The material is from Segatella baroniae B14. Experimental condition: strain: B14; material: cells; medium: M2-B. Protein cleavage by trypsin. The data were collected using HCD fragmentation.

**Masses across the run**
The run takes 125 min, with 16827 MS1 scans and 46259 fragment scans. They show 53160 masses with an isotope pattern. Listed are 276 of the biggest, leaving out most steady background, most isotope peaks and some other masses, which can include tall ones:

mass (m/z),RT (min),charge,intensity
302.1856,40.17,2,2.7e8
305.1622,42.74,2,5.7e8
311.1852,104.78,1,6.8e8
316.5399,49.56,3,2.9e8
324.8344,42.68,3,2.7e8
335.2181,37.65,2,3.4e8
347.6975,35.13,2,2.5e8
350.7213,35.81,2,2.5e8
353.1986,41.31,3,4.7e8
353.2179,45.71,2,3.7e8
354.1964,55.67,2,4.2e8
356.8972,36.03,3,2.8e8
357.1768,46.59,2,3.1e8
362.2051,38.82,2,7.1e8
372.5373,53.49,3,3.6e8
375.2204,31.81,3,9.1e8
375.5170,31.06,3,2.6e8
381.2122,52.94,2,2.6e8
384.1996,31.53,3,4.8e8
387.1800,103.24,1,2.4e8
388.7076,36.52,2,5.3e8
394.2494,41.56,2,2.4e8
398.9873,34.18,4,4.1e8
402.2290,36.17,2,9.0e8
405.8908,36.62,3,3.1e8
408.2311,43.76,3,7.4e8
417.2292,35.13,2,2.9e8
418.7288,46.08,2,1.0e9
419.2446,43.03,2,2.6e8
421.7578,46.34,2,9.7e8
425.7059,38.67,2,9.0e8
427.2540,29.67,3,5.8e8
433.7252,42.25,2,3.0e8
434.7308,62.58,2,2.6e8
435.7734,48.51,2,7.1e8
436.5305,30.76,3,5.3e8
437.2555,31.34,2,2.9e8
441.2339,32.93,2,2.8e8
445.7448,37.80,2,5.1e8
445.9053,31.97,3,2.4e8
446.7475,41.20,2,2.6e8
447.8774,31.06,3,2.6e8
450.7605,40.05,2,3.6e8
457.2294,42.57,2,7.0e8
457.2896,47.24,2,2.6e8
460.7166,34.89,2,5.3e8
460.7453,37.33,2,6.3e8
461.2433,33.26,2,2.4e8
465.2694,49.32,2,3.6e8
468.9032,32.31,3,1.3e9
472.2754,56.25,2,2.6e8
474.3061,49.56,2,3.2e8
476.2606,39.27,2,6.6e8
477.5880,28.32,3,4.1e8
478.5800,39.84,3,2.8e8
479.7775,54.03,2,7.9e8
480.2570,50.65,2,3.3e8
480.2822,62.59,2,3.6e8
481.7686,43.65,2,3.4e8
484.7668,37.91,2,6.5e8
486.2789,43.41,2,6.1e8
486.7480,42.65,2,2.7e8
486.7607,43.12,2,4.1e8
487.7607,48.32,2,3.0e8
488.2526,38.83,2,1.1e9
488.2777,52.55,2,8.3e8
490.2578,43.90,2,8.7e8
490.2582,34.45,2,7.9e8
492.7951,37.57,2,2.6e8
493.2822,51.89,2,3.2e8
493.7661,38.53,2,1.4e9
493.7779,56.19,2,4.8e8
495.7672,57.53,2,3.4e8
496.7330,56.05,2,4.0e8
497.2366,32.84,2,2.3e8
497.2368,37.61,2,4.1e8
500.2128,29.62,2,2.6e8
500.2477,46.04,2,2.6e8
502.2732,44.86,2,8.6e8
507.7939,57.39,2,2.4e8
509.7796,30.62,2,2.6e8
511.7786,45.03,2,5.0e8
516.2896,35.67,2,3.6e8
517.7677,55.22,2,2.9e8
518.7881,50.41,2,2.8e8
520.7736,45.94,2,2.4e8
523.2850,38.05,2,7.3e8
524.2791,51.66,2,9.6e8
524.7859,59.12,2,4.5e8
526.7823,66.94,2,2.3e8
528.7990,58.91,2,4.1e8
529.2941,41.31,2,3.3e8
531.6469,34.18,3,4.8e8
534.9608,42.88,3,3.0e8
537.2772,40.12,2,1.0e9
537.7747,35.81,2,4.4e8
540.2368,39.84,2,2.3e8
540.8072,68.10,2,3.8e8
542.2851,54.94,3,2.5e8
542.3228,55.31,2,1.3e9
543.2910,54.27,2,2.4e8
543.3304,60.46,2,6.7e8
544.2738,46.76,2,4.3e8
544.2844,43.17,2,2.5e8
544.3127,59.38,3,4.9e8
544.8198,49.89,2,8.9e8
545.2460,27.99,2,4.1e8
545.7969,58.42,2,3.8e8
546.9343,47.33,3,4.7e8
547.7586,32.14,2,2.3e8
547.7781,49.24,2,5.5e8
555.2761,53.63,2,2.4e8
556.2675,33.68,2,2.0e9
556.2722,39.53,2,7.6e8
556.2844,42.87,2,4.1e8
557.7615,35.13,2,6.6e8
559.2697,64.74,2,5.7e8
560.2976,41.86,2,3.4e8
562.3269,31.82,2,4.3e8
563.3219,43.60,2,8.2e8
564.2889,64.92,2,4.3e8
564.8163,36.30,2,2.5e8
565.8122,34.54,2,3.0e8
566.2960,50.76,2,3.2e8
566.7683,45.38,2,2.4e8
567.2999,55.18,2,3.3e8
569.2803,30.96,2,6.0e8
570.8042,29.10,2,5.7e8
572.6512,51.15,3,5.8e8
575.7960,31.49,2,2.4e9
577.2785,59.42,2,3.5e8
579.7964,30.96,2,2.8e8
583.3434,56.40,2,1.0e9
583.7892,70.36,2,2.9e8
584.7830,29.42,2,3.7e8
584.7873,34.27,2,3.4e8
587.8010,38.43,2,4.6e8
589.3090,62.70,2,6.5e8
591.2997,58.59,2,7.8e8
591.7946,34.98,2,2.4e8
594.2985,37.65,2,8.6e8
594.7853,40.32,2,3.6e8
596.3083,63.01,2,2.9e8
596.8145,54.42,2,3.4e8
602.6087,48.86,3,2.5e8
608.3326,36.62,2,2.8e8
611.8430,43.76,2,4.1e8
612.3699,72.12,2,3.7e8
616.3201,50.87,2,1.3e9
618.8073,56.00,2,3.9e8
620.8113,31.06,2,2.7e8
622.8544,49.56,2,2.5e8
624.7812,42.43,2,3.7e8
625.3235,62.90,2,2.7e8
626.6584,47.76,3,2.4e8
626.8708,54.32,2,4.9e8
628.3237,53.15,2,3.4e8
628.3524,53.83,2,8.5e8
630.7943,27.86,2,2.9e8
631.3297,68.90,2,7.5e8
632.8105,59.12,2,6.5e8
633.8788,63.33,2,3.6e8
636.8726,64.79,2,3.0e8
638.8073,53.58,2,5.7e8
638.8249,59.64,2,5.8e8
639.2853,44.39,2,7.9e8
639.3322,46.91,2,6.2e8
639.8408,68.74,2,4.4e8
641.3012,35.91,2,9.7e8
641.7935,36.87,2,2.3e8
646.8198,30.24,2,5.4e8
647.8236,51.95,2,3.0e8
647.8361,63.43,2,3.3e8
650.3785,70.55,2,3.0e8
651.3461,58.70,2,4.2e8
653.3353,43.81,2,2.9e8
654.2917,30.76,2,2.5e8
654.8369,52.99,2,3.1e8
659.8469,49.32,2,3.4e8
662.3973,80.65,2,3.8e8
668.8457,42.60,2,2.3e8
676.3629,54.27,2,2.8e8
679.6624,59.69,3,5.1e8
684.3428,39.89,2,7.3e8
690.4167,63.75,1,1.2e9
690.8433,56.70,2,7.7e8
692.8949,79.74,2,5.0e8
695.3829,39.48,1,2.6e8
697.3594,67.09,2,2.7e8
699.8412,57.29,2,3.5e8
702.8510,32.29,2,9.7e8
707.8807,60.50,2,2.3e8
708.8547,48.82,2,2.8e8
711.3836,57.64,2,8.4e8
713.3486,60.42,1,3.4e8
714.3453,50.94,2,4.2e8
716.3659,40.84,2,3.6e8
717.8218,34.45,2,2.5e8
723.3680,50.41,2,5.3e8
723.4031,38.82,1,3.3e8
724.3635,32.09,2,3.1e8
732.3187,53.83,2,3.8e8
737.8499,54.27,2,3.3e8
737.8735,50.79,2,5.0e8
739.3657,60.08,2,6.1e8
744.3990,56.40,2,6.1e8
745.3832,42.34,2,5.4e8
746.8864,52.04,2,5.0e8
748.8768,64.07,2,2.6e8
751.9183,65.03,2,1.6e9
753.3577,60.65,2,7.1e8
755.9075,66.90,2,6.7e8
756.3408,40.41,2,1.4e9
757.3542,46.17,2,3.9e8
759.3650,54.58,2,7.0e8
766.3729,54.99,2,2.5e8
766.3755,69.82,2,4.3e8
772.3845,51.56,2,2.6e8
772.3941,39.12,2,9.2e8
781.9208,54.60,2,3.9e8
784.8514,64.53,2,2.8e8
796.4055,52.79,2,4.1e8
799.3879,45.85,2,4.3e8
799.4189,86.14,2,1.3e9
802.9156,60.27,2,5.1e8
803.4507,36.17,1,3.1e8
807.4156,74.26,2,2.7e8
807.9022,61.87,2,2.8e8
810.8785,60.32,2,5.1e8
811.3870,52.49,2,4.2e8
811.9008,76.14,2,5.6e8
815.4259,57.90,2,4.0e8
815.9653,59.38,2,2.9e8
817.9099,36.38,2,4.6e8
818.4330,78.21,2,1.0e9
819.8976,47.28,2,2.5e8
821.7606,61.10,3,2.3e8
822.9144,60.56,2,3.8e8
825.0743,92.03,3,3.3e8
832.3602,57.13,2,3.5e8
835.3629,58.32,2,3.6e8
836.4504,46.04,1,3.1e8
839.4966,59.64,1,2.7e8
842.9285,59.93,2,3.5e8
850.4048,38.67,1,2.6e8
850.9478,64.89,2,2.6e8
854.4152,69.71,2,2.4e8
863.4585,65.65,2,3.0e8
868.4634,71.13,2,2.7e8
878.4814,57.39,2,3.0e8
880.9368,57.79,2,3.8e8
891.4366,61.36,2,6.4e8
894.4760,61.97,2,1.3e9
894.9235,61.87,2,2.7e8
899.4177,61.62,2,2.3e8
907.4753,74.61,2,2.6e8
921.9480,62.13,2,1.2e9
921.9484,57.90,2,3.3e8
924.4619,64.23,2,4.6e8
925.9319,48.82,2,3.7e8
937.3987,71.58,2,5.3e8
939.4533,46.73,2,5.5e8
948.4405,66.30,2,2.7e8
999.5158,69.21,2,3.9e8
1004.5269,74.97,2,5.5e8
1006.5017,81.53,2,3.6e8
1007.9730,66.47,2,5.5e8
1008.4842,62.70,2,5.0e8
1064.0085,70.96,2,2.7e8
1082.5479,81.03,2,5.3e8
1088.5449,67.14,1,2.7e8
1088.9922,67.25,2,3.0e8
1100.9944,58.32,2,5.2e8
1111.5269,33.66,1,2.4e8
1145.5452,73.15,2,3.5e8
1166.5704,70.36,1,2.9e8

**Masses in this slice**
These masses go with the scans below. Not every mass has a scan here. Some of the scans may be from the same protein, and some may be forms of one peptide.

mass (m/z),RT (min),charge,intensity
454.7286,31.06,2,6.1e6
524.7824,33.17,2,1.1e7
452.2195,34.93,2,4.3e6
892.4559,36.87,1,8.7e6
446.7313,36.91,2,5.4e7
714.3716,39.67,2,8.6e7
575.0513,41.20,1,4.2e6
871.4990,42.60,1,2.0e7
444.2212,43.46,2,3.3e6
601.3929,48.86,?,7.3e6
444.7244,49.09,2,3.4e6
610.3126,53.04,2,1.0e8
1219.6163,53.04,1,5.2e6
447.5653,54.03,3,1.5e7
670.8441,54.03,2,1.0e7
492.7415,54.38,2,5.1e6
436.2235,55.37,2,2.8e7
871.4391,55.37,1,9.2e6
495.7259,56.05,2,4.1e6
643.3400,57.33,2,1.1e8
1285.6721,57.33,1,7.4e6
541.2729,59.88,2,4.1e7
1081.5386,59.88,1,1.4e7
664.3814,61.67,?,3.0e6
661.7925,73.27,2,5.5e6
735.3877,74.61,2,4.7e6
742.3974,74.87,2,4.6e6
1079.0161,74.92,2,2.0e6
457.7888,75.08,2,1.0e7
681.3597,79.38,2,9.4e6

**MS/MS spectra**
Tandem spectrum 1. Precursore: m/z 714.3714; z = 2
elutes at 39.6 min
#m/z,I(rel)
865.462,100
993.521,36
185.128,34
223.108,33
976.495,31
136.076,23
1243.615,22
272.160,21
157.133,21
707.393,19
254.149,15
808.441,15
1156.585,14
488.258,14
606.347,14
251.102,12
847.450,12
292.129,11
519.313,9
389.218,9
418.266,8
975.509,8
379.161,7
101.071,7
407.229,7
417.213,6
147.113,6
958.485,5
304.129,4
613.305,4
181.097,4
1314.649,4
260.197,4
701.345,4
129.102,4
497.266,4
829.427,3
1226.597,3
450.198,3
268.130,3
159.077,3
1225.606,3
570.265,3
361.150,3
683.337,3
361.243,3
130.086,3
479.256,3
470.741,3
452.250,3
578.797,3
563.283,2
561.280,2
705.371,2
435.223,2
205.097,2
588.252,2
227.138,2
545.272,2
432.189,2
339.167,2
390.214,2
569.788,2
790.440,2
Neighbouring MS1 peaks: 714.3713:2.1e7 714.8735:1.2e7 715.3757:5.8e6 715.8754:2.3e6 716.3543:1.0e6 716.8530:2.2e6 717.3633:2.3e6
Fragment ions: [(147.113, "y1 +K"), (260.197, "y2 +I"), (361.243, "y3 +T"), (418.266, "y4 +G"), (519.313, "y5 +T"), (606.347, "y6 +S"), (707.393, "y7 +T"), (808.441, "y8 +T"), (865.462, "y9 +G"), (993.521, "y10 +Q"), (497.266, "y10^2"), (1156.585, "y11 +Y"), (578.797, "y11^2"), (1243.615, "y12 +S"), (1314.649, "y13 +A"), (185.128, "b2 +LA"), (272.160, "b3 +S"), (435.223, "b4 +Y"), (563.283, "b5 +Q"), (129.102, "y1-18"), (130.086, "y1-17"), (847.450, "y9-18"), (975.509, "y10-18"), (976.495, "y10-17"), (488.258, "y10-18^2"), (569.788, "y11-18^2"), (1225.606, "y12-18"), (1226.597, "y12-17"), (613.305, "y12-18^2"), (254.149, "b3-18"), (417.213, "b4-18"), (545.272, "b5-18"), (157.133, "a2"), (407.229, "a4"), (705.371, "precursor-18^2"), (159.077, "internal AS"), (223.108, "internal SY-28"), (251.102, "internal SY"), (292.129, "internal YQ"), (361.150, "internal SYQ-18"), (379.161, "internal SYQ"), (450.198, "internal ASYQ"), (101.071, "immonium Q"), (136.076, "immonium Y")]
First choice: LASYQGTTSTGTIK
How sure: confident, 99%
Lower-ranked matches: none close
Source protein: Hypoxanthine phosphoribosyltransferase (hpt, D8E030, Segatella baroniae)

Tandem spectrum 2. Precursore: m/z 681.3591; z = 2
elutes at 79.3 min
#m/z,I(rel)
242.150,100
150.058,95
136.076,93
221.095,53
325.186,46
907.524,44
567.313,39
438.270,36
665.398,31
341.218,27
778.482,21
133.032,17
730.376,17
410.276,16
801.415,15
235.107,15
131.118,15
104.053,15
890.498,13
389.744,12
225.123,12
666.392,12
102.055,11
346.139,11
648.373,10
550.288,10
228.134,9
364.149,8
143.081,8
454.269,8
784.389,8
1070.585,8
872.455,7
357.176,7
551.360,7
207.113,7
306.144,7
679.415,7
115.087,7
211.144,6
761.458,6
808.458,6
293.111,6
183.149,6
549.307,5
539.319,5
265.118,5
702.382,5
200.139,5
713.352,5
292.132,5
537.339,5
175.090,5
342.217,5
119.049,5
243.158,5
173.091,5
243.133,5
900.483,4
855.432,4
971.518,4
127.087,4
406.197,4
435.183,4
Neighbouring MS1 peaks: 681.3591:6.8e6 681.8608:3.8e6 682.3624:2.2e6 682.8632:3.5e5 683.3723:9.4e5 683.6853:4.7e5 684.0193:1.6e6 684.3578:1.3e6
Fragment ions: [(150.058, "y1 +M"), (221.095, "y2 +A"), (292.132, "y3 +A"), (242.150, "b2 +LQ"), (341.218, "b3 +V"), (438.270, "b4 +P"), (665.398, "b6 +LN"), (778.482, "b7 +I"), (907.524, "b8 +E"), (1070.585, "b9 +Y"), (225.123, "b2-17"), (648.373, "b6-17"), (761.458, "b7-17"), (890.498, "b8-17"), (410.276, "a4"), (115.087, "internal AA-28"), (143.081, "internal AA"), (183.149, "internal PL-28"), (200.139, "internal QV-28"), (207.113, "internal YA-28"), (211.144, "internal PL"), (228.134, "internal QV"), (235.107, "internal YA"), (243.133, "internal IE"), (265.118, "internal EY-28"), (293.111, "internal EY"), (306.144, "internal YAA"), (325.186, "internal QVP"), (346.139, "internal EYA-18"), (357.176, "internal NIE"), (364.149, "internal EYA"), (406.197, "internal IEY"), (567.313, "internal PLNIE"), (730.376, "internal PLNIEY"), (102.055, "immonium E"), (104.053, "immonium M"), (136.076, "immonium Y")]
First choice: LQVPLNIEYAAM
How sure: confident, 99%
Lower-ranked matches: none close
Source protein: Hypoxanthine phosphoribosyltransferase (hpt, D8E030, Segatella baroniae)

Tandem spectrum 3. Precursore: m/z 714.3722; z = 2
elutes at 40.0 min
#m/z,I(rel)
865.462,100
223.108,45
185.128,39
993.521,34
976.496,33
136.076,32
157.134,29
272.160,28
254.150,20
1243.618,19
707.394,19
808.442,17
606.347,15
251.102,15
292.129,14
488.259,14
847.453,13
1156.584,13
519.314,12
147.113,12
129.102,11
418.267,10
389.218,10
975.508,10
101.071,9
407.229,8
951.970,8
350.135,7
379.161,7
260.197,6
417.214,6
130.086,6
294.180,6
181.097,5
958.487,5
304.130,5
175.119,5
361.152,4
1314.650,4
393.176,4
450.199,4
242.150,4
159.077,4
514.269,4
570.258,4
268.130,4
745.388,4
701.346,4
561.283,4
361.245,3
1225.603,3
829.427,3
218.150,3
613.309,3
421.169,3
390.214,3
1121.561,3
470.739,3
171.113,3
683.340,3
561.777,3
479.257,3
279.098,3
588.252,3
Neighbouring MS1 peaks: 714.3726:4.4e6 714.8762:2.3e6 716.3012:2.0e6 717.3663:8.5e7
Same precursor as scan 1 and at about the same time. Recurring here: that scan's y6, y7, y8, y9, y10, y11, y12 and y13.
Fragment ions: [(147.113, "y1 +K"), (260.197, "y2 +I"), (361.245, "y3 +T"), (418.267, "y4 +G"), (519.314, "y5 +T"), (606.347, "y6 +S"), (707.394, "y7 +T"), (808.442, "y8 +T"), (865.462, "y9 +G"), (993.521, "y10 +Q"), (1156.584, "y11 +Y"), (1243.618, "y12 +S"), (1314.650, "y13 +A"), (185.128, "b2 +LA"), (272.160, "b3 +S"), (129.102, "y1-18"), (130.086, "y1-17"), (847.453, "y9-18"), (975.508, "y10-18"), (976.496, "y10-17"), (488.259, "y10-18^2"), (1225.603, "y12-18"), (613.309, "y12-18^2"), (254.150, "b3-18"), (417.214, "b4-18"), (157.134, "a2"), (159.077, "internal AS"), (223.108, "internal SY-28"), (251.102, "internal SY"), (292.129, "internal YQ"), (361.152, "internal SYQ-18"), (379.161, "internal SYQ"), (450.199, "internal ASYQ"), (101.071, "immonium Q"), (136.076, "immonium Y")]
First choice: LASYQGTTSTGTIK
How sure: confident, 99%
Lower-ranked matches: none close
Source protein: Hypoxanthine phosphoribosyltransferase (hpt, D8E030, Segatella baroniae)

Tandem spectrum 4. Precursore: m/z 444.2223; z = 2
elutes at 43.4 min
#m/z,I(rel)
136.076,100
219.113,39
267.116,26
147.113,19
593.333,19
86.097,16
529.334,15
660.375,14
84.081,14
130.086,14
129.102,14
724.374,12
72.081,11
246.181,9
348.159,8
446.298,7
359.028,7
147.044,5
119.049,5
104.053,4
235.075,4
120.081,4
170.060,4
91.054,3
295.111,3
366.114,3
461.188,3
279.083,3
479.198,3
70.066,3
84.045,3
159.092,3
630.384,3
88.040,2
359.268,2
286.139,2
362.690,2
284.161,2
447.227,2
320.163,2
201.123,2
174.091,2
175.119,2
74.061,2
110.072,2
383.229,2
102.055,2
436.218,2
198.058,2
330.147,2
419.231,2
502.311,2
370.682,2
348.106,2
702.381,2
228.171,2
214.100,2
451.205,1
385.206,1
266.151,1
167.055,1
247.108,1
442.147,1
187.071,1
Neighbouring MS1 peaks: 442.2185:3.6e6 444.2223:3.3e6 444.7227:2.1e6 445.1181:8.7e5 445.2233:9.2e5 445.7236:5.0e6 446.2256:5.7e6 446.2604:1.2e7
Fragment ions: [(147.113, "y1 +K"), (246.181, "y2 +V"), (359.268, "y3 +L"), (446.298, "y4 +S"), (593.333, "y5 +M[Oxidation]"), (724.374, "y6 +M"), (362.690, "y6^2"), (295.111, "b2 +YM"), (442.147, "b3 +M[Oxidation]"), (129.102, "y1-18"), (130.086, "y1-17"), (228.171, "y2-18"), (529.334, "y5-64"), (660.375, "y6-64"), (267.116, "a2"), (201.123, "internal SL"), (235.075, "internal M[Oxidation]S"), (279.083, "internal MM[Oxidation]"), (330.147, "internal M[Oxidation]SL-18"), (348.106, "internal MM[Oxidation]S-18"), (348.159, "internal M[Oxidation]SL"), (366.114, "internal MM[Oxidation]S"), (447.227, "internal M[Oxidation]SLV"), (479.198, "internal MM[Oxidation]SL"), (72.081, "immonium V"), (84.081, "immonium K-17"), (86.097, "immonium L/I"), (104.053, "immonium M"), (136.076, "immonium Y")]
First choice: YMM[Oxidation]SLVK
How sure: confident, 99%
Lower-ranked matches: none close
Source protein: DUF4252 domain-containing protein (PBR_0049, D8DXL6, Segatella baroniae)

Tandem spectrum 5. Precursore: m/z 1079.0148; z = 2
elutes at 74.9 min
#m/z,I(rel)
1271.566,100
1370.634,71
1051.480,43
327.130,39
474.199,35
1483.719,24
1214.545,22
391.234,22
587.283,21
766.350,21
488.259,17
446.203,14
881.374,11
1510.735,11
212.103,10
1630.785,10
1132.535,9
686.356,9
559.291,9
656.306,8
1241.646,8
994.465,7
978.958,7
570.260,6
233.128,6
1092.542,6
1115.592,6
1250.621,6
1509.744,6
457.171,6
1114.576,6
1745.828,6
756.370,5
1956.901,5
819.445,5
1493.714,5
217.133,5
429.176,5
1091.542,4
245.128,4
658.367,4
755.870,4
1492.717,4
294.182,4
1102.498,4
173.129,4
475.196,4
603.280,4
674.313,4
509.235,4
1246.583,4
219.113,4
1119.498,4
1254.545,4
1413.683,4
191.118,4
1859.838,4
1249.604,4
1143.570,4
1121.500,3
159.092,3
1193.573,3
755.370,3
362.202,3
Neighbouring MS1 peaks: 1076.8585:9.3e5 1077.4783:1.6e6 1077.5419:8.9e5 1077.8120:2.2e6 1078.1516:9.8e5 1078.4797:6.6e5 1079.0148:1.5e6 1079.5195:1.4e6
Fragment ions: [(488.259, "y4"), (603.280, "y5 +D"), (766.350, "y6 +Y"), (881.374, "y7 +D"), (994.465, "y8 +L"), (1051.480, "y9 +G"), (1214.545, "y10 +Y"), (1271.566, "y11 +G"), (1370.634, "y12 +V"), (1483.719, "y13 +I"), (1630.785, "y14 +F"), (1745.828, "y15 +D"), (1859.838, "y16 +N"), (1956.901, "y17 +P"), (978.958, "y17^2"), (674.313, "b6"), (1254.545, "y11-17"), (509.235, "b5-18"), (656.306, "b6-18"), (173.129, "a2"), (212.103, "internal PN"), (327.130, "internal PND"), (429.176, "internal DQQG"), (474.199, "internal PNDF"), (587.283, "internal PNDFI"), (686.356, "internal PNDFIV")]
First choice: SIPNDFIVGYGLDYDQQGR
How sure: confident, 99%
Lower-ranked matches: none close
Source protein: Hypoxanthine phosphoribosyltransferase (hpt, D8E030, Segatella baroniae)

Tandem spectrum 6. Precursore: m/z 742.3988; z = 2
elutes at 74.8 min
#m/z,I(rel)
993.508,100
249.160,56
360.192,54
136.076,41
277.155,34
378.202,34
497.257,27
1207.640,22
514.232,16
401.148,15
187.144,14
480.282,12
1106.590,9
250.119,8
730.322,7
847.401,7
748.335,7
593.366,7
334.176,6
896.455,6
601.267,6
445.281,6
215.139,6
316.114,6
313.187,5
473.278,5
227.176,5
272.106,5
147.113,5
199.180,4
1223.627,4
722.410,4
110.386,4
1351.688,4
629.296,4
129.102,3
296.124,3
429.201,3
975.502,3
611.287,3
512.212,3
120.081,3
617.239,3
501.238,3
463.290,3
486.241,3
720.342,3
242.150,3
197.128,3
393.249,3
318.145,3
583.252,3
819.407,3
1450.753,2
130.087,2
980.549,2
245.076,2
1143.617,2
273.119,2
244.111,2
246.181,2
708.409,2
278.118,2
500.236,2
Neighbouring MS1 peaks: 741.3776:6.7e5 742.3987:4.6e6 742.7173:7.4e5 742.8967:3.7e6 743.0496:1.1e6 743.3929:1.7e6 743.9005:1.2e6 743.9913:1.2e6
Fragment ions: [(147.113, "y1 +K"), (246.181, "y2 +V"), (393.249, "y3 +F"), (480.282, "y4 +S"), (593.366, "y5 +I"), (722.410, "y6 +E"), (896.455, "y7 +C[Propionamide]"), (993.508, "y8 +P"), (497.257, "y8^2"), (1106.590, "y9 +I"), (1207.640, "y10 +T"), (277.155, "b2 +YI"), (378.202, "b3 +T"), (129.102, "y1-18"), (130.087, "y1-17"), (975.502, "y8-18"), (360.192, "b3-18"), (473.278, "b4-18"), (249.160, "a2"), (187.144, "internal IT-28"), (197.128, "internal IT-18"), (215.139, "internal IT"), (244.111, "internal PC[Propionamide]-28"), (272.106, "internal PC[Propionamide]"), (334.176, "internal SFV"), (401.148, "internal PC[Propionamide]E"), (486.241, "internal TIPC[Propionamide]"), (514.232, "internal IPC[Propionamide]E"), (601.267, "internal PC[Propionamide]EIS"), (748.335, "internal PC[Propionamide]EISF"), (120.081, "immonium F"), (136.076, "immonium Y")]
First choice: YITIPC[Propionamide]EISFVK
How sure: probable, 90%
Lower-ranked matches: none close
Source protein: Hypoxanthine phosphoribosyltransferase (hpt, D8E030, Segatella baroniae)

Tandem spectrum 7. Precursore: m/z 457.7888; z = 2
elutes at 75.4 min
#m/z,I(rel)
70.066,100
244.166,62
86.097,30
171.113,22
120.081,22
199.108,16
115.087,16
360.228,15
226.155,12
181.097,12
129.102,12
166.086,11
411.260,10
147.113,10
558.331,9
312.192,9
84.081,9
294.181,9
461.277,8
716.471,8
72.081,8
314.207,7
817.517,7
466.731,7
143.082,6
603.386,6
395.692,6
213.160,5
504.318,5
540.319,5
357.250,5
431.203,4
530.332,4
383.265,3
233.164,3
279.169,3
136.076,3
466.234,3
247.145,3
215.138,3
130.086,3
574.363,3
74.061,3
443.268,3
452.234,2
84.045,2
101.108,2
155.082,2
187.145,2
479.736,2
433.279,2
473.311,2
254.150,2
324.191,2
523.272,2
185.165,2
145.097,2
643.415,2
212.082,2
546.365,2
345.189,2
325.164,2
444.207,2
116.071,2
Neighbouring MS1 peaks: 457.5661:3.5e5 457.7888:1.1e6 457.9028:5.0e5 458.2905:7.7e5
Fragment ions: -
First choice: unidentified

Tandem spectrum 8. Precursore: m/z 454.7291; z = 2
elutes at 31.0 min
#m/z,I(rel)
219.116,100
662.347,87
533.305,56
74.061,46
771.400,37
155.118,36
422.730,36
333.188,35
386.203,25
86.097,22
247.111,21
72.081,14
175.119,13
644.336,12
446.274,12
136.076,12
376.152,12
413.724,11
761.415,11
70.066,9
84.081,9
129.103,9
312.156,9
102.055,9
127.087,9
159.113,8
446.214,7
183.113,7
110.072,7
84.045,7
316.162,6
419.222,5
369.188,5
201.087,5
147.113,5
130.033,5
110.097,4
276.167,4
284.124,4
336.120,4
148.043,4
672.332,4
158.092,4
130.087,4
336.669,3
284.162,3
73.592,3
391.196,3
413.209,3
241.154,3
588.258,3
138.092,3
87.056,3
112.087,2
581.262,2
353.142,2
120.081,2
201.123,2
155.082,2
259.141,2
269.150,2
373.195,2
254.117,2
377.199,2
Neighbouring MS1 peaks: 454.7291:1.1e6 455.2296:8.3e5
Fragment ions: [(175.119, "y1 +R"), (276.167, "y2 +T"), (333.188, "y3 +G"), (446.274, "y4 +L"), (533.305, "y5 +S"), (662.347, "y6 +E"), (761.415, "y7 +V"), (247.111, "b2 +M[Oxidation]V"), (376.152, "b3 +E"), (158.092, "y1-17"), (259.141, "y2-17"), (316.162, "y3-17"), (644.336, "y6-18"), (183.113, "b2-64"), (312.156, "b3-64"), (219.116, "a2"), (422.730, "precursor-64^2"), (446.214, "precursor-17^2"), (201.123, "internal SL"), (72.081, "immonium V"), (74.061, "immonium T"), (84.045, "immonium E-18"), (86.097, "immonium L/I"), (102.055, "immonium E"), (112.087, "immonium R-17")]
First choice: M[Oxidation]VESLGTR
How sure: confident, 99%
Lower-ranked matches: none close
Source protein: Hypoxanthine phosphoribosyltransferase (hpt, D8E030, Segatella baroniae)

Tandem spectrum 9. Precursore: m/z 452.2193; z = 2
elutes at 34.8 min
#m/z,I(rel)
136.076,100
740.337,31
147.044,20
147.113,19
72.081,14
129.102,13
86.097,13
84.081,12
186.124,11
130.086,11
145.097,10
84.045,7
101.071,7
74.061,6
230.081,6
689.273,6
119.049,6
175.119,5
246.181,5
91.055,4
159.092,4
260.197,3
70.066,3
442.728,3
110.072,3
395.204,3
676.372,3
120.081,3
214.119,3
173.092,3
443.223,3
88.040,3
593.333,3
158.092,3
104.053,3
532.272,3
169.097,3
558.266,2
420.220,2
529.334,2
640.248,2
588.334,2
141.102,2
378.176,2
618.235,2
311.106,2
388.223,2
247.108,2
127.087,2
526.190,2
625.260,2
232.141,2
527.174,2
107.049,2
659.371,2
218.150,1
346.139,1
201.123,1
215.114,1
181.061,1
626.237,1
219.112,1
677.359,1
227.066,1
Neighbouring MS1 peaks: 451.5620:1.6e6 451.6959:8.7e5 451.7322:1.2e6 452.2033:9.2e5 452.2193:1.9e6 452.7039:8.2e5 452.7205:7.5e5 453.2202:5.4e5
Compared with scan 4, the neutral mass is about 15.99 Da heavier. Shared peaks include that scan's y1, y2 and y5. Moved by the same mass: scan 4's b2 to 311.106.
Fragment ions: [(147.113, "y1 +K"), (246.181, "y2 +V"), (593.333, "y5 +M[Oxidation]SL"), (311.106, "b2 +YM[Oxidation]"), (129.102, "y1-18"), (130.086, "y1-17"), (529.334, "y5-64"), (676.372, "y6-64"), (247.108, "b2-64"), (640.248, "b5-18"), (420.220, "precursor-64^2"), (201.123, "internal SL"), (72.081, "immonium V"), (84.081, "immonium K-17"), (86.097, "immonium L/I"), (104.053, "immonium M"), (136.076, "immonium Y")]
First choice: YM[Oxidation]M[Oxidation]SLVK
How sure: confident, 98%
Lower-ranked matches: none close
Source protein: DUF4252 domain-containing protein (PBR_0049, D8DXL6, Segatella baroniae)

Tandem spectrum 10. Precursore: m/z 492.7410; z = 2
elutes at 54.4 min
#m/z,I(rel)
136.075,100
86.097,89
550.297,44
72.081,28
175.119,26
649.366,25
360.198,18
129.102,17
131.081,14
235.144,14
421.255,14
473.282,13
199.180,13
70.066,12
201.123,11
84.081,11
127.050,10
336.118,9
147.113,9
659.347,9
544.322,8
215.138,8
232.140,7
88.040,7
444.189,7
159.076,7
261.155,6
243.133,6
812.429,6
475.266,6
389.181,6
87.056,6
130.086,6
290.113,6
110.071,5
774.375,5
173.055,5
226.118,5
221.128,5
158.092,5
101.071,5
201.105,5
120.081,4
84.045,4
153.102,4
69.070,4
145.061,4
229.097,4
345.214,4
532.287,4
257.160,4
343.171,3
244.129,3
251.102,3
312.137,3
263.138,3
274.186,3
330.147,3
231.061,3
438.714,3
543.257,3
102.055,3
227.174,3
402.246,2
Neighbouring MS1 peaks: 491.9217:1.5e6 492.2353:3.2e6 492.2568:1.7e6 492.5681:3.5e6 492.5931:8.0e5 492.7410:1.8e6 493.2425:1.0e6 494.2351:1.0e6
Fragment ions: [(175.119, "y1 +R"), (274.186, "y2 +V"), (421.255, "y3 +F"), (550.297, "y4 +E"), (649.366, "y5 +V"), (812.429, "y6 +Y"), (173.055, "b2 +GD"), (336.118, "b3 +Y"), (158.092, "y1-17"), (257.160, "y2-17"), (532.287, "y4-18"), (145.061, "a2"), (235.144, "internal YV-28"), (263.138, "internal YV"), (72.081, "immonium V"), (84.045, "immonium E-18"), (88.040, "immonium D"), (102.055, "immonium E"), (120.081, "immonium F"), (136.075, "immonium Y")]
First choice: GDYVEFVR
How sure: confident, 99%
Lower-ranked matches: none close
Source protein: DUF4252 domain-containing protein (PBR_0049, D8DXL6, Segatella baroniae)
Looks chimeric with: SAPMTNVDDALQGR (3+), giving b2 159.076, y2 232.140, y3 360.198, y4 473.282, y5 544.322, y6 659.347, y7 774.375

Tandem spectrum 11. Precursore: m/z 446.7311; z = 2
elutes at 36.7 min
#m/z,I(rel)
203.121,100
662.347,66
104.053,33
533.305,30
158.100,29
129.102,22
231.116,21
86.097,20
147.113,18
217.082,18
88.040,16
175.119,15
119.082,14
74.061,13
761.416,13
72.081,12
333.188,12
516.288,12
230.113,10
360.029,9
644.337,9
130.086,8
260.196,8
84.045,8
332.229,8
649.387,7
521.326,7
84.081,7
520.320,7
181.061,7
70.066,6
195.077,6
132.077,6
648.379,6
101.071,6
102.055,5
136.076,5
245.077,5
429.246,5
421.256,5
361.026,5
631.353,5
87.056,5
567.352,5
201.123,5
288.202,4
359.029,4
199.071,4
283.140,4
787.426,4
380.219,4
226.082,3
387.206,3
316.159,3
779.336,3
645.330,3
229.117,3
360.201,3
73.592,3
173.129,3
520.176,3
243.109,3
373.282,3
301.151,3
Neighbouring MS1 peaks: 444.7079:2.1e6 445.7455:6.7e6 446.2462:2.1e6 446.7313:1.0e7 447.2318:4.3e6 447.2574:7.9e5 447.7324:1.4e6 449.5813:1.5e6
Relative to scan 8, the neutral mass is about 16.00 Da lighter. Recurring here: scan 8's y1, y3, y5, y6 and y7. Shifted by that mass: that scan's b2 to 231.116.
Fragment ions: [(175.119, "y1 +R"), (333.188, "y3 +GT"), (533.305, "y5 +SL"), (662.347, "y6 +E"), (761.416, "y7 +V"), (231.116, "b2 +MV"), (316.159, "y3-17"), (429.246, "y4-17"), (644.337, "y6-18"), (203.121, "a2"), (173.129, "internal SL-28"), (199.071, "internal ES-18"), (201.123, "internal SL"), (217.082, "internal ES"), (229.117, "internal VE"), (72.081, "immonium V"), (74.061, "immonium T"), (84.045, "immonium E-18"), (86.097, "immonium L/I"), (102.055, "immonium E"), (104.053, "immonium M")]
First choice: MVESLGTR
How sure: confident, 99%
Lower-ranked matches: none close
Source protein: Hypoxanthine phosphoribosyltransferase (hpt, D8E030, Segatella baroniae)

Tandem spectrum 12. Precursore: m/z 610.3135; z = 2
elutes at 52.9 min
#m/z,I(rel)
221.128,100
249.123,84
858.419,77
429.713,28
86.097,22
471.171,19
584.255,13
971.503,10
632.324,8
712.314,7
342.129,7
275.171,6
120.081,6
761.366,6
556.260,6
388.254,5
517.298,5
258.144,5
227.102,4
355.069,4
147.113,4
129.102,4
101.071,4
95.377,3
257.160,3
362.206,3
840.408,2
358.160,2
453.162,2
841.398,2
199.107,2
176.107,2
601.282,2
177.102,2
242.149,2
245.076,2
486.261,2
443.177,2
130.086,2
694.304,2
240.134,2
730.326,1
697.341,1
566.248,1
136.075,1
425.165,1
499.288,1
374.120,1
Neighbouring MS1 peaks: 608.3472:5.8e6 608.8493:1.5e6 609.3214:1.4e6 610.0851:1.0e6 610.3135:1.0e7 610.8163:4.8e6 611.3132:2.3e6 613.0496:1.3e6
Fragment ions: [(147.113, "y1 +K"), (275.171, "y2 +Q"), (388.254, "y3 +I"), (517.298, "y4 +E"), (632.324, "y5 +D"), (761.366, "y6 +E"), (858.419, "y7 +P"), (429.713, "y7^2"), (971.503, "y8 +I"), (249.123, "b2 +TF"), (362.206, "b3 +I"), (129.102, "y1-18"), (130.086, "y1-17"), (257.160, "y2-18"), (258.144, "y2-17"), (499.288, "y4-18"), (840.408, "y7-18"), (841.398, "y7-17"), (221.128, "a2"), (199.107, "internal PE-28"), (227.102, "internal PE"), (242.149, "internal IQ"), (245.076, "internal ED"), (342.129, "internal PED"), (358.160, "internal DEI"), (374.120, "internal EDE"), (471.171, "internal PEDE"), (584.255, "internal PEDEI"), (712.314, "internal PEDEIQ"), (86.097, "immonium L/I"), (101.071, "immonium Q"), (120.081, "immonium F")]
First choice: TFIPEDEIQK
How sure: confident, 99%
Lower-ranked matches: none close
Source protein: Hypoxanthine phosphoribosyltransferase (hpt, D8E030, Segatella baroniae)

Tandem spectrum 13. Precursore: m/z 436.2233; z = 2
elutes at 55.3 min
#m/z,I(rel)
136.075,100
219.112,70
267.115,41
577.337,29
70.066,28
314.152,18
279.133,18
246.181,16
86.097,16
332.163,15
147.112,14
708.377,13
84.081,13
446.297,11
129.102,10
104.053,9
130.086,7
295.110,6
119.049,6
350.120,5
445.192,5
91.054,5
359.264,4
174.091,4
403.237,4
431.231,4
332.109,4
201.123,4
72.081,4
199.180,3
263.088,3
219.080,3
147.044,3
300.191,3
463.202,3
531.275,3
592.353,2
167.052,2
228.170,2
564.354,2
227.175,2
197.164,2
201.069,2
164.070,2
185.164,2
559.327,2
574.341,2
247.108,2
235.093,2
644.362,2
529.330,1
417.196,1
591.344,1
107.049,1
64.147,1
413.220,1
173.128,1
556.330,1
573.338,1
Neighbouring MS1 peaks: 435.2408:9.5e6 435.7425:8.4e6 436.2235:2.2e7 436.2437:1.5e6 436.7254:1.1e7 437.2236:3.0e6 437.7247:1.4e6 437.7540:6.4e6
Compared with scan 4, the neutral mass is about 16.00 Da lighter. Shared peaks include scan 4's b2, y1, y2, y3 and y4. Moved by the same mass: that scan's y5 to 577.337, y6 to 708.377.
Fragment ions: [(147.112, "y1 +K"), (246.181, "y2 +V"), (359.264, "y3 +L"), (446.297, "y4 +S"), (577.337, "y5 +M"), (708.377, "y6 +M"), (295.110, "b2 +YM"), (129.102, "y1-18"), (130.086, "y1-17"), (228.170, "y2-18"), (559.327, "y5-18"), (267.115, "a2"), (173.128, "internal SL-28"), (201.069, "internal MS-18"), (201.123, "internal SL"), (219.080, "internal MS"), (235.093, "internal MM-28"), (263.088, "internal MM"), (300.191, "internal SLV"), (314.152, "internal MSL-18"), (332.109, "internal MMS-18"), (332.163, "internal MSL"), (350.120, "internal MMS"), (431.231, "internal MSLV"), (463.202, "internal MMSL"), (72.081, "immonium V"), (84.081, "immonium K-17"), (86.097, "immonium L/I"), (104.053, "immonium M"), (136.075, "immonium Y")]
First choice: YMMSLVK
How sure: confident, 99%
Lower-ranked matches: none close
Source protein: DUF4252 domain-containing protein (PBR_0049, D8DXL6, Segatella baroniae)

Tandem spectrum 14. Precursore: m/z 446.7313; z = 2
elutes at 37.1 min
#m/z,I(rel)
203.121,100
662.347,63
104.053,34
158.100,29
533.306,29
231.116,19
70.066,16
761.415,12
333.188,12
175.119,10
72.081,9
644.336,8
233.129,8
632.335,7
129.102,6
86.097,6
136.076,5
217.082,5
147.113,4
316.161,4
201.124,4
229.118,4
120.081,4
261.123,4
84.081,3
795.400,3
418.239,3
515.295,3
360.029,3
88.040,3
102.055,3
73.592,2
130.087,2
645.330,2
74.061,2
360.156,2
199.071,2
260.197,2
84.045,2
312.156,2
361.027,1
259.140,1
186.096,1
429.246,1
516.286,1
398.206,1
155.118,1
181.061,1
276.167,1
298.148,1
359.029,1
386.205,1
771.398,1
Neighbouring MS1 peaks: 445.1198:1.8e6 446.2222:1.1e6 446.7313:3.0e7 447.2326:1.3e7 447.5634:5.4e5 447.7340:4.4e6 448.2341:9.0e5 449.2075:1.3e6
The same precursor as scan 11 and at about the same time. The peaks in common include that scan's b2, y1, y3, y5, y6 and y7.
Fragment ions: [(175.119, "y1 +R"), (276.167, "y2 +T"), (333.188, "y3 +G"), (533.306, "y5 +SL"), (662.347, "y6 +E"), (761.415, "y7 +V"), (231.116, "b2 +MV"), (360.156, "b3 +E"), (259.140, "y2-17"), (316.161, "y3-17"), (429.246, "y4-17"), (515.295, "y5-18"), (644.336, "y6-18"), (203.121, "a2"), (199.071, "internal ES-18"), (201.124, "internal SL"), (217.082, "internal ES"), (229.118, "internal VE"), (72.081, "immonium V"), (74.061, "immonium T"), (84.045, "immonium E-18"), (86.097, "immonium L/I"), (102.055, "immonium E"), (104.053, "immonium M")]
First choice: MVESLGTR
How sure: confident, 99%
Lower-ranked matches: none close
Source protein: Hypoxanthine phosphoribosyltransferase (hpt, D8E030, Segatella baroniae)

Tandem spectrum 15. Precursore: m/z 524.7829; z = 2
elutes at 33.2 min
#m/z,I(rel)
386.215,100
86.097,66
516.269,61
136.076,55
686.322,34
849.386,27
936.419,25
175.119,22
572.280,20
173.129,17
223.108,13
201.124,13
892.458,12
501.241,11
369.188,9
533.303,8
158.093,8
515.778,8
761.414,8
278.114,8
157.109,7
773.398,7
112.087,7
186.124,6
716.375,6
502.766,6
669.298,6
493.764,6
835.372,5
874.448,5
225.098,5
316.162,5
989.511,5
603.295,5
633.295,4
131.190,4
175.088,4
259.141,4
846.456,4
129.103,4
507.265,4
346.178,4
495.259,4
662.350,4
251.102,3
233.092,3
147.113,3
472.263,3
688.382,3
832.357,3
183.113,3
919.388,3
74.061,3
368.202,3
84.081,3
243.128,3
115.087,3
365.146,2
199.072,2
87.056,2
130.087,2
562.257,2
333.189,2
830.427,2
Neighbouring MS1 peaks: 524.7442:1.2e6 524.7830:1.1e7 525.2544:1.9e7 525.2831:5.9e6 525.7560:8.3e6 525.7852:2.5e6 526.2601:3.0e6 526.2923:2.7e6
Compared with scan 14, the neutral mass is about 156.10 Da heavier. Shared peaks include scan 14's y1, y3, y5, y6 and y7. Moved by the same mass: scan 14's b3 to 516.269 (b4 here).
Fragment ions: [(175.119, "y1 +R"), (333.189, "y3 +GT"), (533.303, "y5 +SL"), (662.350, "y6 +E"), (761.414, "y7 +V"), (892.458, "y8 +M"), (516.269, "b4"), (603.295, "b5 +S"), (716.375, "b6 +L"), (773.398, "b7 +G"), (874.448, "b8 +T"), (157.109, "y1-18"), (158.093, "y1-17"), (259.141, "y2-17"), (316.162, "y3-17"), (688.382, "a6"), (846.456, "a8"), (515.778, "precursor-18^2"), (74.061, "immonium T"), (86.097, "immonium L/I"), (112.087, "immonium R-17")]
First choice: RMVESLGTR
How sure: confident, 99%
Lower-ranked matches: none close
Source protein: Hypoxanthine phosphoribosyltransferase (hpt, D8E030, Segatella baroniae)
Looks chimeric with: ISYNADPNR (2+), giving b2 201.124, y3 386.215, y4 501.241, y5 572.280, y6 686.322, y7 849.386, y8 936.419

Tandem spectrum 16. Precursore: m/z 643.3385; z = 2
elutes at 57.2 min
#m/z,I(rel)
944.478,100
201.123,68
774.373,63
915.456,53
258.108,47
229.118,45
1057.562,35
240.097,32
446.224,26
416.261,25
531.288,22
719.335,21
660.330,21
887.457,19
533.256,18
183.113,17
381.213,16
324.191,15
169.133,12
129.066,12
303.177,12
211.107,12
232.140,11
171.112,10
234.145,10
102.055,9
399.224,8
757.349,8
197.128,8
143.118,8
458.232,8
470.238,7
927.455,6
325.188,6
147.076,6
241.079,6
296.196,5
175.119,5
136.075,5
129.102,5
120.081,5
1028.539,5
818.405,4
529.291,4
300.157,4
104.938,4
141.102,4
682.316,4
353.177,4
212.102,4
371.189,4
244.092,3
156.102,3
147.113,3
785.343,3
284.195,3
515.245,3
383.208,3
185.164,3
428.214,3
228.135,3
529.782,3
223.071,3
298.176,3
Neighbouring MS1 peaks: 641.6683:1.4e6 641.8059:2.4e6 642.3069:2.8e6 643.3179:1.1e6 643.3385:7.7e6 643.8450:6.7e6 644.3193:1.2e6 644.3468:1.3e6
Fragment ions: [(175.119, "y1 +R"), (232.140, "y2 +G"), (303.177, "y3 +A"), (416.261, "y4 +L"), (531.288, "y5 +D"), (660.330, "y6 +E"), (774.373, "y7 +N"), (887.457, "y8 +L"), (944.478, "y9 +G"), (1057.562, "y10 +I"), (229.118, "b2 +EV"), (399.224, "b4 +IG"), (757.349, "y7-17"), (927.455, "y9-17"), (211.107, "b2-18"), (324.191, "b3-18"), (381.213, "b4-18"), (102.055, "a1"), (201.123, "a2"), (129.066, "internal AG"), (143.118, "internal IG-28"), (171.112, "internal IG"), (228.135, "internal LN"), (244.092, "internal NE"), (284.195, "internal IGL"), (300.157, "internal DLA")]
First choice: EVIGLNEDLAGR
How sure: confident, 99%
Lower-ranked matches: none close
Source protein: Hypoxanthine phosphoribosyltransferase (hpt, D8E030, Segatella baroniae)

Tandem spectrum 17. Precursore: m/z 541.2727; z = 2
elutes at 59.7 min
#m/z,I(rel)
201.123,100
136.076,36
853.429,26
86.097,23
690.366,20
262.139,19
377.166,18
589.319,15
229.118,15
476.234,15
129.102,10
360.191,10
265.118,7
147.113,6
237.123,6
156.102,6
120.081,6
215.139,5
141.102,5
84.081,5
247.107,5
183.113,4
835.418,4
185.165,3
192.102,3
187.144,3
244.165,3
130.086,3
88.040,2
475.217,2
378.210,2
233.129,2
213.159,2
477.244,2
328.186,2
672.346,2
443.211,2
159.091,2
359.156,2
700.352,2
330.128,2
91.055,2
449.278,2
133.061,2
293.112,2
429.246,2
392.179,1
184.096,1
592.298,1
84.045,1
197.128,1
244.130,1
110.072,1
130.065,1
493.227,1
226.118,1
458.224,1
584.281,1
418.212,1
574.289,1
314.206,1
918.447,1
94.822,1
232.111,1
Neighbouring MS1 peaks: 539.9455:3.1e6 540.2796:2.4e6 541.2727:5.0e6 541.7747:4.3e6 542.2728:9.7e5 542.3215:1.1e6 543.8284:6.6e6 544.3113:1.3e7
Fragment ions: [(147.113, "y1 +K"), (262.139, "y2 +D"), (377.166, "y3 +D"), (476.234, "y4 +V"), (589.319, "y5 +L"), (690.366, "y6 +T"), (853.429, "y7 +Y"), (229.118, "b2 +DI"), (392.179, "b3 +Y"), (493.227, "b4 +T"), (129.102, "y1-18"), (130.086, "y1-17"), (244.130, "y2-18"), (359.156, "y3-18"), (458.224, "y4-18"), (835.418, "y7-18"), (418.212, "y7-18^2"), (475.217, "b4-18"), (88.040, "a1"), (201.123, "a2"), (185.165, "internal LV-28"), (187.144, "internal TL-28"), (197.128, "internal TL-18"), (213.159, "internal LV"), (215.139, "internal TL"), (237.123, "internal YT-28"), (247.107, "internal YT-18"), (265.118, "internal YT"), (314.206, "internal TLV"), (328.186, "internal LVD"), (330.128, "internal VDD"), (443.211, "internal LVDD"), (84.081, "immonium K-17"), (86.097, "immonium L/I"), (136.076, "immonium Y")]
First choice: DIYTLVDDK
How sure: confident, 99%
Lower-ranked matches: none close
Source protein: Hypoxanthine phosphoribosyltransferase (hpt, D8E030, Segatella baroniae)

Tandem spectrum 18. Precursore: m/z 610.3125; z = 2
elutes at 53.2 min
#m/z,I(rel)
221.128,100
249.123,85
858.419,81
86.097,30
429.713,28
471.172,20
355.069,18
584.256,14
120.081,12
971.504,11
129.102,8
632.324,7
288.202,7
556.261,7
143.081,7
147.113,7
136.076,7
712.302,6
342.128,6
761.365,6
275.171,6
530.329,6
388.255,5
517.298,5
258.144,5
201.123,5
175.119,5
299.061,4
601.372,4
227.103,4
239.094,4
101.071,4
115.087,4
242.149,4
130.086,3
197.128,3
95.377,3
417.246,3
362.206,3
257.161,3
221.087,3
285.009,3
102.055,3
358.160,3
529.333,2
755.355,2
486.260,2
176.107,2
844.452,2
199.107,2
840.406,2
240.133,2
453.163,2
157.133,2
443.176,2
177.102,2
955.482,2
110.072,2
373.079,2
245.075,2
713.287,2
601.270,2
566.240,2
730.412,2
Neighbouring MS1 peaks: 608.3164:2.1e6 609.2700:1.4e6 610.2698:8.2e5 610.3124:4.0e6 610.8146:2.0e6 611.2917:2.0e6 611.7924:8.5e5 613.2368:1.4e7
The same precursor as scan 12 and at about the same time. Shared peaks include that scan's y2, y3, y4, y5, y6, y7, y7^2 and y8.
Fragment ions: [(147.113, "y1 +K"), (275.171, "y2 +Q"), (388.255, "y3 +I"), (517.298, "y4 +E"), (632.324, "y5 +D"), (761.365, "y6 +E"), (858.419, "y7 +P"), (429.713, "y7^2"), (971.504, "y8 +I"), (486.260, "y8^2"), (249.123, "b2 +TF"), (362.206, "b3 +I"), (129.102, "y1-18"), (130.086, "y1-17"), (257.161, "y2-18"), (258.144, "y2-17"), (840.406, "y7-18"), (221.128, "a2"), (199.107, "internal PE-28"), (227.103, "internal PE"), (242.149, "internal IQ"), (245.075, "internal ED"), (342.128, "internal PED"), (358.160, "internal DEI"), (471.172, "internal PEDE"), (584.256, "internal PEDEI"), (86.097, "immonium L/I"), (101.071, "immonium Q"), (102.055, "immonium E"), (120.081, "immonium F")]
First choice: TFIPEDEIQK
How sure: confident, 99%
Lower-ranked matches: none close
Source protein: Hypoxanthine phosphoribosyltransferase (hpt, D8E030, Segatella baroniae)

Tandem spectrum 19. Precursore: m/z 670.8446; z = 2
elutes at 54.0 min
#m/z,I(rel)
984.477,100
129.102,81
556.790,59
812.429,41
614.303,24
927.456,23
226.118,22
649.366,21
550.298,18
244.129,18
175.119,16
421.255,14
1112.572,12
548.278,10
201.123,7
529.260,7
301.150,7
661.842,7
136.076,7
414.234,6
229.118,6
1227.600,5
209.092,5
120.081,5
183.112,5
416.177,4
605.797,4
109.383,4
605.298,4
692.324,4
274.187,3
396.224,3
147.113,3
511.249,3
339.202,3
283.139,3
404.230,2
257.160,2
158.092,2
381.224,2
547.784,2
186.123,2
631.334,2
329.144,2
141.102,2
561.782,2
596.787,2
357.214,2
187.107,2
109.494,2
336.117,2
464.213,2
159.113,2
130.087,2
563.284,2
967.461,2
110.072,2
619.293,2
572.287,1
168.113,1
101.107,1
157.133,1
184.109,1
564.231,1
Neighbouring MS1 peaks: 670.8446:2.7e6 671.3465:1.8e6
Relative to scan 10, this peptide measures about 356.21 Da heavier. The peaks in common include that scan's y1, y2, y3, y4, y5 and y6. Shifted by that mass: scan 10's b2 to 529.260 (b5 here), b3 to 692.324 (b6 here).
Fragment ions: [(175.119, "y1 +R"), (274.187, "y2 +V"), (421.255, "y3 +F"), (550.298, "y4 +E"), (649.366, "y5 +V"), (812.429, "y6 +Y"), (927.456, "y7 +D"), (984.477, "y8 +G"), (1112.572, "y9 +K"), (556.790, "y9^2"), (1227.600, "y10 +D"), (614.303, "y10^2"), (229.118, "b2 +LD"), (357.214, "b3 +K"), (414.234, "b4 +G"), (529.260, "b5 +D"), (692.324, "b6 +Y"), (158.092, "y1-17"), (257.160, "y2-17"), (404.230, "y3-17"), (547.784, "y9-18^2"), (548.278, "y9-17^2"), (605.298, "y10-18^2"), (339.202, "b3-18"), (396.224, "b4-18"), (511.249, "b5-18"), (201.123, "a2"), (661.842, "precursor-18^2"), (186.123, "internal KG"), (244.129, "internal DK"), (301.150, "internal DKG"), (336.117, "internal GDY"), (416.177, "internal DKGD"), (464.213, "internal KGDY"), (101.107, "immonium K"), (120.081, "immonium F"), (136.076, "immonium Y"), (605.797, "y10-18^2 13C")]
First choice: LDKGDYVEFVR
How sure: confident, 99%
Lower-ranked matches: none close
Source protein: DUF4252 domain-containing protein (PBR_0049, D8DXL6, Segatella baroniae)

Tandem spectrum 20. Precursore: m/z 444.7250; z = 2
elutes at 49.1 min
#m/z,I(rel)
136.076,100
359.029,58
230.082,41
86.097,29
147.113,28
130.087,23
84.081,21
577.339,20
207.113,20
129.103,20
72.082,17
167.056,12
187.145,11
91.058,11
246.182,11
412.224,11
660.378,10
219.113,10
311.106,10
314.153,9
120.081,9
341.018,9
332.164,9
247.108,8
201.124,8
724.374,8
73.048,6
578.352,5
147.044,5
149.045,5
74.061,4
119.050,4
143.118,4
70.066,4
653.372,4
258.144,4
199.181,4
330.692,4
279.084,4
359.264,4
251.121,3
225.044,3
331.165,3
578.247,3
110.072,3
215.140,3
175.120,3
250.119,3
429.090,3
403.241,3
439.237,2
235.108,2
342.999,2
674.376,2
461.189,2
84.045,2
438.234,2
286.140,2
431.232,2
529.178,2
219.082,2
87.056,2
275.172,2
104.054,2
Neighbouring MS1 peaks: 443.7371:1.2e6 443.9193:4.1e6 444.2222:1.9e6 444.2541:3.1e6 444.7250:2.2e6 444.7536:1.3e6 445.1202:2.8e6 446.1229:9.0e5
Fragment ions: [(147.113, "y1 +K"), (246.182, "y2 +V"), (359.264, "y3 +L"), (577.339, "y5 +MS"), (724.374, "y6 +M[Oxidation]"), (311.106, "b2 +YM[Oxidation]"), (529.178, "b4 +MS"), (129.103, "y1-18"), (130.087, "y1-17"), (215.140, "y4-17^2"), (660.378, "y6-64"), (247.108, "b2-64"), (412.224, "precursor-64^2"), (314.153, "internal MSL-18"), (332.164, "internal MSL"), (431.232, "internal MSLV"), (72.082, "immonium V"), (84.081, "immonium K-17"), (86.097, "immonium L/I"), (104.054, "immonium M"), (136.076, "immonium Y")]
First choice: YM[Oxidation]MSLVK via the M+1 peak
How sure: confident, 99%
Lower-ranked matches: none close
Source protein: DUF4252 domain-containing protein (PBR_0049, D8DXL6, Segatella baroniae)

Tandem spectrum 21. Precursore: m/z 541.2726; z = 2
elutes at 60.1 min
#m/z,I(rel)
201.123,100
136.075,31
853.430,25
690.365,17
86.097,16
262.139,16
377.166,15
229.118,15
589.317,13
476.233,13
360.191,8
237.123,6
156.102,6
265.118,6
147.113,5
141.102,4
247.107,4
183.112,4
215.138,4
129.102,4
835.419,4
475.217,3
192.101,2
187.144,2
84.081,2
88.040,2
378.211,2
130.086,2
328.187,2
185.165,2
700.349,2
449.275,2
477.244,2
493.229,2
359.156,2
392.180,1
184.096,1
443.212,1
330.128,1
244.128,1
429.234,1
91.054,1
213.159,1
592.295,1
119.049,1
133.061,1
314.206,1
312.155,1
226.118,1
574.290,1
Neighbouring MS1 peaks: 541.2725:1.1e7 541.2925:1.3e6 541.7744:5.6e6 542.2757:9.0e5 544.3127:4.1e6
Same precursor as scan 17 and at about the same time. Recurring here: that scan's b4, y1, y2, y3, y4, y5, y6 and y7.
Fragment ions: [(147.113, "y1 +K"), (262.139, "y2 +D"), (377.166, "y3 +D"), (476.233, "y4 +V"), (589.317, "y5 +L"), (690.365, "y6 +T"), (853.430, "y7 +Y"), (229.118, "b2 +DI"), (392.180, "b3 +Y"), (493.229, "b4 +T"), (129.102, "y1-18"), (130.086, "y1-17"), (244.128, "y2-18"), (359.156, "y3-18"), (835.419, "y7-18"), (475.217, "b4-18"), (88.040, "a1"), (201.123, "a2"), (185.165, "internal LV-28"), (187.144, "internal TL-28"), (213.159, "internal LV"), (215.138, "internal TL"), (237.123, "internal YT-28"), (247.107, "internal YT-18"), (265.118, "internal YT"), (314.206, "internal TLV"), (328.187, "internal LVD"), (330.128, "internal VDD"), (429.234, "internal TLVD"), (443.212, "internal LVDD"), (84.081, "immonium K-17"), (86.097, "immonium L/I"), (136.075, "immonium Y")]
First choice: DIYTLVDDK
How sure: confident, 99%
Lower-ranked matches: none close
Source protein: Hypoxanthine phosphoribosyltransferase (hpt, D8E030, Segatella baroniae)

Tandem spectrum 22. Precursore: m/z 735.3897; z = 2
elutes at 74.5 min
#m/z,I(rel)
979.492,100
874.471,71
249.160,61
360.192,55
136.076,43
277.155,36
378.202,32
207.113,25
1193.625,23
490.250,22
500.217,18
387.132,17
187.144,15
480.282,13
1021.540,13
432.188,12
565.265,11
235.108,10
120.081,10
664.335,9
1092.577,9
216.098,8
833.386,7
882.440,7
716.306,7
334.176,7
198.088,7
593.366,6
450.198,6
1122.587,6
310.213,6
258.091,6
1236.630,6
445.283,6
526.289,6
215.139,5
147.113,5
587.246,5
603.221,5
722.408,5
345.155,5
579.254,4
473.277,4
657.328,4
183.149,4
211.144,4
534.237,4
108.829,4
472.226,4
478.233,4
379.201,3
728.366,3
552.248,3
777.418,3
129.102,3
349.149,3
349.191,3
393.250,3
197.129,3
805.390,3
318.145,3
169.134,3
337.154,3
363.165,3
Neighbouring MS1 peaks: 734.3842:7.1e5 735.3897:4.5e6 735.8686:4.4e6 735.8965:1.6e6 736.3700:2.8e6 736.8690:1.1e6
Relative to scan 6, the neutral mass is about 14.02 Da lighter. Shared peaks include that scan's b2, b3, y1, y3, y4, y5 and y6. Moved by the same mass, divided by the ion's charge: that scan's y7 to 882.440, y8 to 979.492, y8^2 to 490.250, y9 to 1092.577, y10 to 1193.625.
Fragment ions: [(147.113, "y1 +K"), (393.250, "y3 +FV"), (480.282, "y4 +S"), (593.366, "y5 +I"), (722.408, "y6 +E"), (882.440, "y7 +C[Carbamidomethyl]"), (979.492, "y8 +P"), (490.250, "y8^2"), (1092.577, "y9 +I"), (1193.625, "y10 +T"), (277.155, "b2 +YI"), (378.202, "b3 +T"), (129.102, "y1-18"), (360.192, "b3-18"), (473.277, "b4-18"), (249.160, "a2"), (183.149, "internal IP-28"), (187.144, "internal IT-28"), (197.129, "internal IT-18"), (211.144, "internal IP"), (215.139, "internal IT"), (258.091, "internal PC[Carbamidomethyl]"), (334.176, "internal SFV"), (387.132, "internal PC[Carbamidomethyl]E"), (472.226, "internal TIPC[Carbamidomethyl]"), (500.217, "internal IPC[Carbamidomethyl]E"), (587.246, "internal PC[Carbamidomethyl]EIS"), (120.081, "immonium F"), (136.076, "immonium Y")]
First choice: YITIPC[Carbamidomethyl]EISFVK
How sure: confident, 99%
Lower-ranked matches: none close
Source protein: Hypoxanthine phosphoribosyltransferase (hpt, D8E030, Segatella baroniae)
Looks chimeric with: SFNTFPIVSEMAK (2+), giving b2 235.108, b3 349.149, y3 349.191, b4 450.198, y4 478.233, y5 565.265, y6 664.335, y7 777.418, y8 874.471, y9 1021.540, y10 1122.587, y11 1236.630

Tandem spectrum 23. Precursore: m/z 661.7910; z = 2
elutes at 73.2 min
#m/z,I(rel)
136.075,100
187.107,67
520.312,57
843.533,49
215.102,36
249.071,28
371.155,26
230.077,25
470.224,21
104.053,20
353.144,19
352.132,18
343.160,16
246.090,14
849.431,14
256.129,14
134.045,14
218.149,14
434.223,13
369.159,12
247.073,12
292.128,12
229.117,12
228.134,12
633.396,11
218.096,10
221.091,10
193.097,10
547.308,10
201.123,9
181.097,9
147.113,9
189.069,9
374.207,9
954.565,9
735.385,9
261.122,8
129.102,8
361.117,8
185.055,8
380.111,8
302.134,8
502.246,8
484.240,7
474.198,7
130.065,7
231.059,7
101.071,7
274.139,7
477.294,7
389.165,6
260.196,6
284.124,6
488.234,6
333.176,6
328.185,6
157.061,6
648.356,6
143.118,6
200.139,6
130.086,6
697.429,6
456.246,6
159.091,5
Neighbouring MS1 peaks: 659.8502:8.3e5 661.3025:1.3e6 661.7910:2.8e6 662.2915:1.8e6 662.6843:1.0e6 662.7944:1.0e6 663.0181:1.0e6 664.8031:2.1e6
Fragment ions: [(134.045, "y1 +D"), (249.071, "y2 +D"), (380.111, "y3 +M"), (215.102, "b2 +DV"), (302.134, "b3 +S"), (389.165, "b4 +S"), (488.234, "b5 +V"), (231.059, "y2-18"), (284.124, "b3-18"), (371.155, "b4-18"), (470.224, "b5-18"), (187.107, "a2"), (274.139, "a3"), (328.185, "internal VLD"), (343.160, "internal DLN"), (361.117, "internal NMD"), (456.246, "internal LDLN"), (474.198, "internal DLNM"), (104.053, "immonium M")]
First choice: DVSSVLDLNMDD
How sure: confident, 99%
Lower-ranked matches: none close
Source protein: DUF4252 domain-containing protein (PBR_0049, D8DXL6, Segatella baroniae)
Looks chimeric with: MGYQPILPYLK (2+), giving y1 147.113, b2 189.069, y2 260.196, b3 352.132, y4 520.312, y5 633.396, y7 843.533

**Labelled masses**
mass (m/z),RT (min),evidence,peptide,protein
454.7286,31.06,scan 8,M[Oxidation]VESLGTR,hpt
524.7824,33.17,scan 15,RMVESLGTR,hpt
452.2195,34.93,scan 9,YM[Oxidation]M[Oxidation]SLVK,DUF4252 domain-containing protein (D8DXL6)
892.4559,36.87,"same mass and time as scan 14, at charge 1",MVESLGTR,hpt
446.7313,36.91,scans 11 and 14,MVESLGTR,hpt
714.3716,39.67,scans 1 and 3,LASYQGTTSTGTIK,hpt
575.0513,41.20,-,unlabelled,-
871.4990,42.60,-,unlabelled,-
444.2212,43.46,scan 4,YMM[Oxidation]SLVK,DUF4252 domain-containing protein (D8DXL6)
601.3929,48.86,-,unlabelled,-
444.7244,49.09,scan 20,YM[Oxidation]MSLVK via the M+1 peak,DUF4252 domain-containing protein (D8DXL6)
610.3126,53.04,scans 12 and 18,TFIPEDEIQK,hpt
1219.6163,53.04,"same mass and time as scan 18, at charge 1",TFIPEDEIQK,hpt
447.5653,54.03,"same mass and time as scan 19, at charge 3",LDKGDYVEFVR,DUF4252 domain-containing protein (D8DXL6)
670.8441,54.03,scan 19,LDKGDYVEFVR,DUF4252 domain-containing protein (D8DXL6)
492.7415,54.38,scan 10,GDYVEFVR,DUF4252 domain-containing protein (D8DXL6)
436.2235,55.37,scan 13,YMMSLVK,DUF4252 domain-containing protein (D8DXL6)
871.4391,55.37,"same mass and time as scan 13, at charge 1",YMMSLVK,DUF4252 domain-containing protein (D8DXL6)
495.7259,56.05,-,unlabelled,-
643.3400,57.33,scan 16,EVIGLNEDLAGR,hpt
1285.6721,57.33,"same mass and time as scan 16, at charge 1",EVIGLNEDLAGR,hpt
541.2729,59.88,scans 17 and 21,DIYTLVDDK,hpt
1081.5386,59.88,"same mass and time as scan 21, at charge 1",DIYTLVDDK,hpt
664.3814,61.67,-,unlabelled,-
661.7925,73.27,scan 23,DVSSVLDLNMDD,DUF4252 domain-containing protein (D8DXL6)
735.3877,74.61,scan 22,YITIPC[Carbamidomethyl]EISFVK,hpt
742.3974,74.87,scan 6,YITIPC[Propionamide]EISFVK,hpt
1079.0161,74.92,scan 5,SIPNDFIVGYGLDYDQQGR,hpt
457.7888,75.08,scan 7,unlabelled,-
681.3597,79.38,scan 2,LQVPLNIEYAAM,hpt

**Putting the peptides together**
- Scans 1, 2, 3, 5, 6, 8, 11, 12, 14, 15, 16, 17, 18, 21 and 22: 9 peptides of Hypoxanthine phosphoribosyltransferase (hpt, D8E030, Segatella baroniae). These scans cover residues 13-22, 59-96, 113-121, 138-168 and 172-180 of its 180 residues.
- Scans 4, 9, 10, 13, 19, 20 and 23: 4 peptides of DUF4252 domain-containing protein (PBR_0049, D8DXL6, Segatella baroniae). These scans cover residues 46-52, 92-102 and 147-158 of its 158 residues.